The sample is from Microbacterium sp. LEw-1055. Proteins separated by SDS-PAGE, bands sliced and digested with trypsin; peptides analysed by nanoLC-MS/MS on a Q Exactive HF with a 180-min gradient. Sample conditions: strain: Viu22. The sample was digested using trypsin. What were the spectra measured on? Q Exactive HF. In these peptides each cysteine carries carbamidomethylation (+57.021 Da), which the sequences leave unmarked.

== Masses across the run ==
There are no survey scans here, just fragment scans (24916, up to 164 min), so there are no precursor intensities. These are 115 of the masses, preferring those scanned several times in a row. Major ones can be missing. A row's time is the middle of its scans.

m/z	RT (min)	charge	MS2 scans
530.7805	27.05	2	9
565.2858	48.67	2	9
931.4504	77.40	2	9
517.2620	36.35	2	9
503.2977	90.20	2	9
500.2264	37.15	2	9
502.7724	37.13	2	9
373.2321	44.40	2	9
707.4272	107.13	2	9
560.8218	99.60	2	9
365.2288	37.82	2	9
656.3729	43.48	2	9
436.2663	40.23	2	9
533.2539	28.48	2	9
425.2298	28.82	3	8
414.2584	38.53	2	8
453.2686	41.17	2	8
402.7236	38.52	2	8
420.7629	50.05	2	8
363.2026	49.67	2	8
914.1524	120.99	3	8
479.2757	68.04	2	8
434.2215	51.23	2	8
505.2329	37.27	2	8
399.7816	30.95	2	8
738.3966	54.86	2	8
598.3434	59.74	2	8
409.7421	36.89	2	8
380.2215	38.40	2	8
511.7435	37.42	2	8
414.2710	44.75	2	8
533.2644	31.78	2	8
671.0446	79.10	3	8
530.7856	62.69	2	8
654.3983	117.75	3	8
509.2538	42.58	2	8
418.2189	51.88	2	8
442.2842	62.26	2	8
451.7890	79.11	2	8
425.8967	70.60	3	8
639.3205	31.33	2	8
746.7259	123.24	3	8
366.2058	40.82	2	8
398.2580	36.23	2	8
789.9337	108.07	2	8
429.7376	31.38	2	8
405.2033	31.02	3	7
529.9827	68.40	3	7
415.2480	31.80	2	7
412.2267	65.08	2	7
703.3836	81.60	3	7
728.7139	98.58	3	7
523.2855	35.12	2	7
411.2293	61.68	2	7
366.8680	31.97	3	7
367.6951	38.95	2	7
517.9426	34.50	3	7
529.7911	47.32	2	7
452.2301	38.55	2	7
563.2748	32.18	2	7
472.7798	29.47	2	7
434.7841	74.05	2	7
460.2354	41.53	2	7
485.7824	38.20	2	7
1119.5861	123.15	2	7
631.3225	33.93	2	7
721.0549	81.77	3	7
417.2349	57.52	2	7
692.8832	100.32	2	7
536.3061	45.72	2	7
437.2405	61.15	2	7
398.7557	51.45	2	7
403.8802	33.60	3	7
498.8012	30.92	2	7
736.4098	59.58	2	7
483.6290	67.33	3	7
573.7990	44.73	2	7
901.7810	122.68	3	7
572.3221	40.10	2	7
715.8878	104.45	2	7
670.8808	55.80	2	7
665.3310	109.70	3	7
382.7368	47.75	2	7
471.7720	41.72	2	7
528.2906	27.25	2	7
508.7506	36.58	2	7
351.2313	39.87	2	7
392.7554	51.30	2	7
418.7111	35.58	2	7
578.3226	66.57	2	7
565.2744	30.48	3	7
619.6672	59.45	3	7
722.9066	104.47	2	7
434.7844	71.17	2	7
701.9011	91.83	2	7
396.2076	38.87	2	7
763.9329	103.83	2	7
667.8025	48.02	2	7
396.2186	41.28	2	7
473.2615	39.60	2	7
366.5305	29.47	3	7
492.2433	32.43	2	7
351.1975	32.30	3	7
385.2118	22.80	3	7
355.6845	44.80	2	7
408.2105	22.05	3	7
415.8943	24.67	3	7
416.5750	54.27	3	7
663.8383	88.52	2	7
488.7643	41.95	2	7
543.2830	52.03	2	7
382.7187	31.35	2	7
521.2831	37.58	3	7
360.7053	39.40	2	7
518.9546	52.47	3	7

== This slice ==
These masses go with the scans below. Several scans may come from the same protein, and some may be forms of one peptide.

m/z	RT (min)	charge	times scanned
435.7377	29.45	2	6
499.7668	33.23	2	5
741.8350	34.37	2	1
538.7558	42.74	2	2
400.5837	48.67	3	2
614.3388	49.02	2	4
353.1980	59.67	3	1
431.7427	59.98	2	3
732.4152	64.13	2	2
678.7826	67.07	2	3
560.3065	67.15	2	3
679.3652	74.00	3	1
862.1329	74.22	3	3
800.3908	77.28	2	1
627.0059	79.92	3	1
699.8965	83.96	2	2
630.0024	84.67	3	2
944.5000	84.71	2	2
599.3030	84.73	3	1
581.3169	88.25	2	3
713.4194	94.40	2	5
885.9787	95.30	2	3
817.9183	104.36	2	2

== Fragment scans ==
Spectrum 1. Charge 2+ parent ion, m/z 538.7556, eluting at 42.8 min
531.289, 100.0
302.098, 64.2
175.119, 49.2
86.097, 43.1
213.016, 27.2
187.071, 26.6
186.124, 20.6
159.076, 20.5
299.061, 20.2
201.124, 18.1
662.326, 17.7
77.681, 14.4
What each peak is: 86.097 (immonium L/I), 159.076 (a2), 175.119 (y1), 187.071 (b2), 302.098 (b3), 531.289 (y5), 662.326 (y6)
Top candidate: GEDLMPSTAR
Certainty: 99%
From: Glutamate--tRNA ligase (gltX, A0A4Y3QLQ6, Microbacterium testaceum)

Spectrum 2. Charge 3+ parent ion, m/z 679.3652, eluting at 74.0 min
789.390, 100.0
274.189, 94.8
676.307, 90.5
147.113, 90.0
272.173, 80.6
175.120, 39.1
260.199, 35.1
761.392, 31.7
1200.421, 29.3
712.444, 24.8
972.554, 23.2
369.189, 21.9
What each peak is: 147.113 (y1), 260.199 (y2), 369.189 (b3), 676.307 (b6), 761.392 (a7), 789.390 (b7)
Top candidate: RPDGSYIKFDENAAVILK
Certainty: 90%
From: 50S ribosomal protein L14 (rplN, A0ACD4B3V3, Microbacterium maritypicum)

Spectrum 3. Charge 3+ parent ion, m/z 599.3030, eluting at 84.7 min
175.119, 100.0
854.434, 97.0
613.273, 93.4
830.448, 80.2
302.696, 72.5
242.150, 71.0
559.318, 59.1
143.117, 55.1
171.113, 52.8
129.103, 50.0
What each peak is: 143.117 (a2), 171.113 (b2), 175.119 (y1), 242.150 (b3), 613.273 (y5), 854.434 (y7)
Top candidate: VAAVGETTAAALQSMGYR
Certainty: 90%

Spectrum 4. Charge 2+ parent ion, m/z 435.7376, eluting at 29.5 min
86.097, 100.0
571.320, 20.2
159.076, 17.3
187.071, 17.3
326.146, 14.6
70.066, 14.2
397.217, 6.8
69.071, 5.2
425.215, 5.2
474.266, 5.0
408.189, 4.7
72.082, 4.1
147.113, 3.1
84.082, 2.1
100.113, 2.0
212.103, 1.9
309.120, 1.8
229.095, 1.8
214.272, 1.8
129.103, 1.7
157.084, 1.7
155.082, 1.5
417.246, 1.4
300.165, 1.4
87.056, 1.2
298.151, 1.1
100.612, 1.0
What each peak is: 70.066 (immonium P), 72.082 (immonium V), 84.082 (immonium K-NH3), 86.097 (immonium L/I), 87.056 (immonium N), 129.103 (y1-H2O), 147.113 (y1), 155.082 (internal-PG), 159.076 (a2), 187.071 (b2), 212.103 (internal-PGG), 229.095 (internal-GGN), 326.146 (internal-PGGN), 417.246 (y4), 425.215 (internal-PGGNV), 474.266 (y5), 571.320 (y6)
Top candidate: DAIPGGNVK
Certainty: 99%
From: 50S ribosomal protein L14 (rplN, A0ACD4B3V3, Microbacterium maritypicum)

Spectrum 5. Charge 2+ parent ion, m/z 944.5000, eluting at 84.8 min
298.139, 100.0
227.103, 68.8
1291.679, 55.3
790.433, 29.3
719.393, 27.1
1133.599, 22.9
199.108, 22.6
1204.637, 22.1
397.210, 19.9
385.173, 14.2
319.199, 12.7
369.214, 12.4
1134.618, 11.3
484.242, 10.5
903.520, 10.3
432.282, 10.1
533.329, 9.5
What each peak is: 199.108 (internal-PE-CO), 227.103 (internal-PE), 298.139 (internal-PEA), 319.199 (y3), 385.173 (internal-SPEA), 397.210 (internal-PEAV), 432.282 (y4), 484.242 (internal-PEAVS), 533.329 (y5), 719.393 (y7), 790.433 (y8), 903.520 (y9), 1133.599 (y11), 1204.637 (y12), 1291.679 (y13)
Top candidate: LSPEAVSATELAGETITAK
Certainty: 99%

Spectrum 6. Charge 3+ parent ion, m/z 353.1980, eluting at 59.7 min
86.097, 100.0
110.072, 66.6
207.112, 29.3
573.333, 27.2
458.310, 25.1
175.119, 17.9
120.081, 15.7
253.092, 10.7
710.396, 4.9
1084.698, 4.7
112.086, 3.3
What each peak is: 86.097 (immonium L/I), 110.072 (immonium H), 112.086 (immonium R-NH3), 120.081 (immonium F), 175.119 (y1), 253.092 (internal-HD), 458.310 (y4), 573.333 (y5), 710.396 (y6)
Top candidate: LSFHDGLIR
Certainty: 99%

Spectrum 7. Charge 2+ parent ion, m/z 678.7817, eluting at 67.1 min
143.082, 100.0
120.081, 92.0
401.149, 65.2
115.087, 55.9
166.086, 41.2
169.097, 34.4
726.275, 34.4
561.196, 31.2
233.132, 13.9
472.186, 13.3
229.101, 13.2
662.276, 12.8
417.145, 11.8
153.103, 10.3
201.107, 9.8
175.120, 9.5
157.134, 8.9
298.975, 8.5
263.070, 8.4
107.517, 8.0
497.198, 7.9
What each peak is: nothing assigned
Top candidate: unassigned

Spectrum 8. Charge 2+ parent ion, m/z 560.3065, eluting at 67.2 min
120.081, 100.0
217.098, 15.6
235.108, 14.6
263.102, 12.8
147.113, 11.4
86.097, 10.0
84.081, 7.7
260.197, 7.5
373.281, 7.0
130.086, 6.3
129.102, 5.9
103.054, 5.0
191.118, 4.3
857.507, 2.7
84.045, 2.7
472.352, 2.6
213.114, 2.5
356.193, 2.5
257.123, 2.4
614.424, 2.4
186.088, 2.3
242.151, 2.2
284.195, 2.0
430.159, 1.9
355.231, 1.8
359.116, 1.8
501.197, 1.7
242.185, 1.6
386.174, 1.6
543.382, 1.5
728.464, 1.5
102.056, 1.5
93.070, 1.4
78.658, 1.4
What each peak is: 84.045 (immonium E-H2O), 84.081 (immonium K-NH3), 86.097 (immonium L/I), 102.056 (immonium E), 120.081 (immonium F), 129.102 (y1-H2O), 130.086 (y1-NH3), 147.113 (y1), 186.088 (internal-NA), 235.108 (a2), 242.151 (internal-AAV), 242.185 (y2-H2O), 257.123 (internal-NAA), 260.197 (y2), 263.102 (b2), 284.195 (internal-AVI), 355.231 (internal-AAVI), 356.193 (internal-NAAV), 373.281 (y3), 430.159 (internal-DENA), 472.352 (y4), 543.382 (y5), 614.424 (y6), 728.464 (y7), 857.507 (y8)
Top candidate: FDENAAVILK
Certainty: 99%
From: 50S ribosomal protein L14 (rplN, A0ACD4B3V3, Microbacterium maritypicum)

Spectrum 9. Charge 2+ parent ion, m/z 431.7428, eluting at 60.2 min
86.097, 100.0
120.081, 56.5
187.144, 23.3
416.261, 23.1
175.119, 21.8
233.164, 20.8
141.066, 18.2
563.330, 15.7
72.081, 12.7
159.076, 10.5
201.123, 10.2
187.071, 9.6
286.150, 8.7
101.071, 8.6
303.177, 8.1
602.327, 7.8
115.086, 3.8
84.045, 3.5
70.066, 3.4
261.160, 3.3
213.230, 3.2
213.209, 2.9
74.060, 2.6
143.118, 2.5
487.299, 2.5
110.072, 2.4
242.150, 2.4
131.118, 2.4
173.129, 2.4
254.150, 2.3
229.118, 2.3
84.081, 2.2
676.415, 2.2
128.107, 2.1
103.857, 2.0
What each peak is: 84.045 (immonium Q-NH3), 86.097 (immonium L/I), 101.071 (immonium Q), 120.081 (immonium F), 159.076 (a2), 175.119 (y1), 187.071 (b2), 201.123 (internal-DL-CO), 229.118 (internal-DL), 233.164 (internal-LF-CO), 242.150 (internal-LQ), 261.160 (internal-LF), 286.150 (y2-NH3), 303.177 (y2), 416.261 (y3), 563.330 (y4), 676.415 (y5)
Top candidate: ADLFLQR
Certainty: 99%
From: Glutamate--tRNA ligase (gltX, A0A4Y3QLQ6, Microbacterium testaceum)

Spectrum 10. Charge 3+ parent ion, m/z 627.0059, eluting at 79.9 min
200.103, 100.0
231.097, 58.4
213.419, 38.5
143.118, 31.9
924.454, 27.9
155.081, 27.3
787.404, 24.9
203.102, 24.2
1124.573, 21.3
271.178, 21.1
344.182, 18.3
What each peak is: 200.103 (b3), 203.102 (internal-TE-CO), 231.097 (internal-TE), 344.182 (internal-TEL), 787.404 (y7), 924.454 (y8), 1124.573 (y10)
Top candidate: AGAVTELLSLHDGQIQAR
Certainty: 60%

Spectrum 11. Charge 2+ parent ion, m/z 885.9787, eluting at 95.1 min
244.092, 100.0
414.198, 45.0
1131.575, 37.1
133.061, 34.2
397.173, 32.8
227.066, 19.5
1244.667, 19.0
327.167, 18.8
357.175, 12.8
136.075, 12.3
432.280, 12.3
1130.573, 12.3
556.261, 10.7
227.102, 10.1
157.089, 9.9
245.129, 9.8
What each peak is: 227.066 (b2-NH3), 227.102 (internal-PE), 244.092 (b2), 357.175 (b3), 397.173 (b4-NH3), 414.198 (b4), 432.280 (y4), 556.261 (internal-PEVET), 1131.575 (y11), 1244.667 (y12)
Top candidate: DQLGIISSAPEVETLAK
Certainty: 90%

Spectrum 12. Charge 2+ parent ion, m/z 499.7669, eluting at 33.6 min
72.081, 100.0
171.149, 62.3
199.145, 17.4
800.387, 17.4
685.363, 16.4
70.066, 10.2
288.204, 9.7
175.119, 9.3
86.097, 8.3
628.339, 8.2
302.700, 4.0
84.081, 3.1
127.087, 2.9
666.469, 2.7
What each peak is: 70.066 (immonium P), 72.081 (immonium V), 86.097 (immonium L/I), 171.149 (a2), 175.119 (y1), 199.145 (b2), 288.204 (y2), 628.339 (y6), 685.363 (y7), 800.387 (y8)
Top candidate: VVDGPGGEIR
Certainty: 99%
From: Peptide ABC transporter substrate-binding protein (MTE01_19260, A0A4Y3QLL3, Microbacterium testaceum)

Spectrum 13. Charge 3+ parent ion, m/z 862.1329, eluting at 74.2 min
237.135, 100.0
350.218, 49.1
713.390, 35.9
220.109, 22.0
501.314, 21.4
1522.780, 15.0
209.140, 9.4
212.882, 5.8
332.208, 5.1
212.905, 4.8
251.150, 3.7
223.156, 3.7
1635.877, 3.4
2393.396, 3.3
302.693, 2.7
What each peak is: 209.140 (a2), 223.156 (internal-HL-CO), 237.135 (b2), 251.150 (internal-HL), 332.208 (b3-H2O), 350.218 (b3), 501.314 (y5), 713.390 (y7)
Top candidate: VHLPDVTSRPVAVVGTGADPDAAALR
Certainty: 60%

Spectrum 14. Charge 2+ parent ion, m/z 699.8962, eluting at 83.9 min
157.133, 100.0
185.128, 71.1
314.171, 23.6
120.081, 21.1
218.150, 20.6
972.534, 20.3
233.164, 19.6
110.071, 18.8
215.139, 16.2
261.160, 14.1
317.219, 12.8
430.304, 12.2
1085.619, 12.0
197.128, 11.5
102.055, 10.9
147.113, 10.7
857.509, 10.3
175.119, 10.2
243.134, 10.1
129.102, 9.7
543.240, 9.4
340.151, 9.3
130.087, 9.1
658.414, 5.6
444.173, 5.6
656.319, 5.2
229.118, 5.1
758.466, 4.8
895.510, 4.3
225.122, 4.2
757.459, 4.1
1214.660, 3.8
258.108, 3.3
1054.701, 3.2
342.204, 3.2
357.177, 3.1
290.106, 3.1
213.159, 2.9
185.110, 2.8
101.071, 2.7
What each peak is: 101.071 (immonium Q), 102.055 (immonium E), 129.102 (y1-H2O), 130.087 (y1-NH3), 147.113 (y1), 157.133 (a2), 185.128 (b2), 213.159 (internal-VL), 215.139 (internal-LE-CO), 218.150 (y2), 225.122 (internal-LE-H2O), 229.118 (internal-ID), 243.134 (internal-LE), 258.108 (internal-QE), 314.171 (b3), 317.219 (y3), 342.204 (internal-EVL), 357.177 (internal-QEV), 430.304 (y4), 444.173 (internal-DAQE), 658.414 (y6), 857.509 (y8), 972.534 (y9), 1085.619 (y10), 1214.660 (y11)
Top candidate: ALEIDAQEVLVAK
Certainty: 99%

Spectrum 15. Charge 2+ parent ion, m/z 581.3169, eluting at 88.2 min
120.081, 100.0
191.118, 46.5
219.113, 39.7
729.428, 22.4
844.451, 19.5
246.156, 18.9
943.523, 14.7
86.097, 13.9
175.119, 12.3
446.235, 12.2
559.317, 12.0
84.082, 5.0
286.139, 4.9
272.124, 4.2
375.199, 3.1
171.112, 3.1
What each peak is: 86.097 (immonium L/I), 120.081 (immonium F), 171.112 (internal-AV), 175.119 (y1), 191.118 (a2), 219.113 (b2), 246.156 (y2), 272.124 (internal-VDG), 286.139 (internal-AVD), 375.199 (y3), 446.235 (y4), 559.317 (y5), 729.428 (y7), 844.451 (y8), 943.523 (y9)
Top candidate: FAVDGLLAEAR
Certainty: 99%

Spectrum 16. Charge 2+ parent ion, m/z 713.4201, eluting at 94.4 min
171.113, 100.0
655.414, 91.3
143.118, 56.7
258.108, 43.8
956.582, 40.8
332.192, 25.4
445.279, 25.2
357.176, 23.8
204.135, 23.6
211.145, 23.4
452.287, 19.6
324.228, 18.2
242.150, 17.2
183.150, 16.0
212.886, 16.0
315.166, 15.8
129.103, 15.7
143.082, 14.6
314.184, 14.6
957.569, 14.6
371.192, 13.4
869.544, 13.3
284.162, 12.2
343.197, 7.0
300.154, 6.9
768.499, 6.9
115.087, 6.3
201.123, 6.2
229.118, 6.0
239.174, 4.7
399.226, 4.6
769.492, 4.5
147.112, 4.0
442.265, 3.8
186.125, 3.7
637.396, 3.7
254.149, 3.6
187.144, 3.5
What each peak is: 115.087 (internal-AA-CO), 129.103 (y1-H2O), 143.082 (internal-AA), 143.118 (a2), 147.112 (y1), 171.113 (b2), 183.150 (internal-LP-CO), 186.125 (y2-H2O), 201.123 (internal-LS), 204.135 (y2), 211.145 (internal-LP), 229.118 (internal-DL), 242.150 (b3), 258.108 (internal-AAD), 300.154 (internal-ADL), 314.184 (y3-H2O), 315.166 (y3-NH3), 324.228 (internal-LPL), 332.192 (y3), 357.176 (b4), 371.192 (internal-AADL), 399.226 (internal-STLP), 445.279 (y4), 452.287 (internal-PLLQ), 655.414 (y6), 768.499 (y7), 869.544 (y8), 956.582 (y9)
Top candidate: VAADLSTLPLLQGK
Certainty: 99%
From: Peptide ABC transporter substrate-binding protein (MTE01_19260, A0A4Y3QLL3, Microbacterium testaceum)

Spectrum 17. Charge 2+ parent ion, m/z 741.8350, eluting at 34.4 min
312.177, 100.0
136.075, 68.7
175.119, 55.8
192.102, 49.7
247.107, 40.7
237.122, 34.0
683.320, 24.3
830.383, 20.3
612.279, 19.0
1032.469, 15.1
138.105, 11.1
What each peak is: 136.075 (immonium Y), 175.119 (y1), 237.122 (a2), 247.107 (b2-H2O), 312.177 (y2), 612.279 (y5), 683.320 (y6), 830.383 (y7), 1032.469 (y9)
Top candidate: YTADTTFAANDHR
Certainty: 99%

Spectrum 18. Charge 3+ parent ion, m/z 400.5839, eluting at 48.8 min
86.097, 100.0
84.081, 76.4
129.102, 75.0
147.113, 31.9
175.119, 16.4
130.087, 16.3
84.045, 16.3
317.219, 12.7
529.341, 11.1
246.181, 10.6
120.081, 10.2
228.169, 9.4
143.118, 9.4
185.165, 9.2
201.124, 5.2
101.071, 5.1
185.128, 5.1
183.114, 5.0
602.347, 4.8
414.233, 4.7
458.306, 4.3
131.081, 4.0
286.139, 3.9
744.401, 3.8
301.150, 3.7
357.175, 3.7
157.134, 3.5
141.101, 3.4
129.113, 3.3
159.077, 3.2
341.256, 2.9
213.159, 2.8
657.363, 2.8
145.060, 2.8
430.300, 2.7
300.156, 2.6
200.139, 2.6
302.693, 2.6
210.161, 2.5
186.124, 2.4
What each peak is: 84.081 (immonium K-NH3), 86.097 (immonium L/I), 129.102 (y1-H2O), 130.087 (y1-NH3), 147.113 (y1), 210.161 (b2-H2O), 228.169 (b2), 246.181 (y2), 286.139 (internal-GDI), 300.156 (internal-DIA), 317.219 (y3), 341.256 (internal-KVL), 357.175 (internal-GDIA), 430.300 (y4), 602.347 (y6)
Top candidate: VKVLGTGDIAVK
Certainty: 99%

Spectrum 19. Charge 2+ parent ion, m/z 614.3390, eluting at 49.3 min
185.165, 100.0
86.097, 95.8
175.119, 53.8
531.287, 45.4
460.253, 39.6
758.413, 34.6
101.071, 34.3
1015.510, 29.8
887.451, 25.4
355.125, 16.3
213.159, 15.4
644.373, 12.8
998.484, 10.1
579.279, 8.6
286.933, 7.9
What each peak is: 86.097 (immonium L/I), 101.071 (immonium Q), 175.119 (y1), 185.165 (a2), 213.159 (b2), 460.253 (y4), 531.287 (y5), 644.373 (y6), 758.413 (y7), 887.451 (y8), 998.484 (y9-NH3), 1015.510 (y9)
Top candidate: LVQENLAGVER
Certainty: 99%

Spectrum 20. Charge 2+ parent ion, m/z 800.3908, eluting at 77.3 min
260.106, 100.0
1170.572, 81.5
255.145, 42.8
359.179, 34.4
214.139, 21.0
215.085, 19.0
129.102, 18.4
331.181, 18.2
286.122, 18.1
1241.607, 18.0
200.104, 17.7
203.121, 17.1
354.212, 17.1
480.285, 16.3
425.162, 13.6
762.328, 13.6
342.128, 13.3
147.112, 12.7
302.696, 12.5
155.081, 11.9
What each peak is: 129.102 (y1-H2O), 147.112 (y1), 260.106 (b3), 331.181 (a4), 342.128 (internal-PDE), 359.179 (b4), 480.285 (y4), 1170.572 (y10), 1241.607 (y11)
Top candidate: AGMVAPDETTFAYVK
Certainty: 90%

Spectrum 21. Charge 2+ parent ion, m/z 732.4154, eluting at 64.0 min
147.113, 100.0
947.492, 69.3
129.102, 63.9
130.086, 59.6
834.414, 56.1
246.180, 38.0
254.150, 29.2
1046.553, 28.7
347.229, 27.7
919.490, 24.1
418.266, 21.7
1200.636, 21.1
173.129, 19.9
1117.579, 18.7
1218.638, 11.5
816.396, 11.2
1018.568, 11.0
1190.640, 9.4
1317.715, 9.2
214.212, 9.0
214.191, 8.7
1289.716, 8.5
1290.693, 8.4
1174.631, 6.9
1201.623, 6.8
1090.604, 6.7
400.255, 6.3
What each peak is: 129.102 (y1-H2O), 130.086 (y1-NH3), 147.113 (y1), 246.180 (y2), 347.229 (y3), 400.255 (y4-H2O), 418.266 (y4), 816.396 (b8-H2O), 834.414 (b8), 947.492 (b9), 1018.568 (a10), 1046.553 (b10), 1200.636 (b12-H2O), 1201.623 (b12-NH3), 1218.638 (b12), 1289.716 (y13-H2O), 1290.693 (y13-NH3), 1317.715 (b13)
Top candidate: RYAGLGDTIVATVK
Certainty: 90%
From: 50S ribosomal protein L14 (rplN, A0ACD4B3V3, Microbacterium maritypicum)

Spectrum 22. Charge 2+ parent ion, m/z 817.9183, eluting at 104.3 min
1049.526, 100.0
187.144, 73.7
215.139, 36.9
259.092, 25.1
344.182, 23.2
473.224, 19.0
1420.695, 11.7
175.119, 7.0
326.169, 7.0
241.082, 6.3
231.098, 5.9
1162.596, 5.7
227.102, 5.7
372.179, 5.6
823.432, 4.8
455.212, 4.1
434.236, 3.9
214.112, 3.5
What each peak is: 175.119 (y1), 187.144 (a2), 215.139 (b2), 227.102 (internal-PE), 231.098 (internal-EE-CO), 241.082 (internal-EE-H2O), 259.092 (internal-EE), 326.169 (b3-H2O), 344.182 (b3), 372.179 (internal-IEE), 434.236 (y4), 455.212 (b4-H2O), 473.224 (b4), 823.432 (y7), 1049.526 (y9), 1420.695 (y12)
Top candidate: TIEEIPELFESATR
Certainty: 99%

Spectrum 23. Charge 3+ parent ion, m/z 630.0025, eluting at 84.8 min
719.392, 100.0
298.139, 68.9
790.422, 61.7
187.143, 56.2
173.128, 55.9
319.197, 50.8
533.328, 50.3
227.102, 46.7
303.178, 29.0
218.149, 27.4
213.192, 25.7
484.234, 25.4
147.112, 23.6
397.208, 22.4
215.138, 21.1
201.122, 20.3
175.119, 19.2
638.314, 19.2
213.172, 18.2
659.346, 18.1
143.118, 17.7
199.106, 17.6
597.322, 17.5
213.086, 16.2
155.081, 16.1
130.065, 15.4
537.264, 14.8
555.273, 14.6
Same neutral mass as scan 5, in a different charge state and at about the same time. The peaks in common include scan 5's y3, y5, y7 and y8.
What each peak is: 147.112 (y1), 173.128 (a2), 187.143 (internal-TI-CO), 199.106 (internal-PE-CO), 201.122 (b2), 215.138 (internal-TI), 218.149 (y2), 227.102 (internal-PE), 298.139 (internal-PEA), 319.197 (y3), 397.208 (internal-PEAV), 533.328 (y5), 555.273 (internal-PEAVSA), 597.322 (b6), 719.392 (y7), 790.422 (y8)
Top candidate: LSPEAVSATELAGETITAK
Certainty: 90%

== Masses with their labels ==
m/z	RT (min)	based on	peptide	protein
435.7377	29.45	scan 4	DAIPGGNVK	rplN
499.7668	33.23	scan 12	VVDGPGGEIR	Peptide ABC transporter substrate-binding protein (A0A4Y3QLL3)
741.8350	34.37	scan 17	YTADTTFAANDHR	-
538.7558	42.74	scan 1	GEDLMPSTAR	gltX
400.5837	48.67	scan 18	VKVLGTGDIAVK	-
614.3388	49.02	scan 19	LVQENLAGVER	-
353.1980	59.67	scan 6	LSFHDGLIR	-
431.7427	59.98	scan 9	ADLFLQR	gltX
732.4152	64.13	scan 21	RYAGLGDTIVATVK	rplN
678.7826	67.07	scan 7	unlabelled	-
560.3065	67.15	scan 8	FDENAAVILK	rplN
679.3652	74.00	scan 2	RPDGSYIKFDENAAVILK	rplN
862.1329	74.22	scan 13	VHLPDVTSRPVAVVGTGADPDAAALR (uncertain)	-
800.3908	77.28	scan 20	AGMVAPDETTFAYVK	-
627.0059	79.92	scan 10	AGAVTELLSLHDGQIQAR (uncertain)	-
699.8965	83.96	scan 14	ALEIDAQEVLVAK	-
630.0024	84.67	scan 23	LSPEAVSATELAGETITAK	-
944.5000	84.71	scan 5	LSPEAVSATELAGETITAK	-
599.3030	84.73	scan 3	VAAVGETTAAALQSMGYR	-
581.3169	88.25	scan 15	FAVDGLLAEAR	-
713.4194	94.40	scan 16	VAADLSTLPLLQGK	Peptide ABC transporter substrate-binding protein (A0A4Y3QLL3)
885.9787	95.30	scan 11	DQLGIISSAPEVETLAK	-
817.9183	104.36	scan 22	TIEEIPELFESATR	-

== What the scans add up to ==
- Scans 1 and 9: 2 peptides of Glutamate--tRNA ligase (gltX, A0A4Y3QLQ6, Microbacterium testaceum). These scans cover residues 225-234 and 276-282 of its 502 residues.
- Scans 2, 4, 8 and 21: 4 peptides of 50S ribosomal protein L14 (rplN, A0ACD4B3V3, Microbacterium maritypicum). These scans cover residues 31-53 and 71-88 of its 122 residues.
- Scans 12 and 16: 2 peptides of Peptide ABC transporter substrate-binding protein (MTE01_19260, A0A4Y3QLL3, Microbacterium testaceum). These scans cover residues 282-291 and 503-516 of its 543 residues.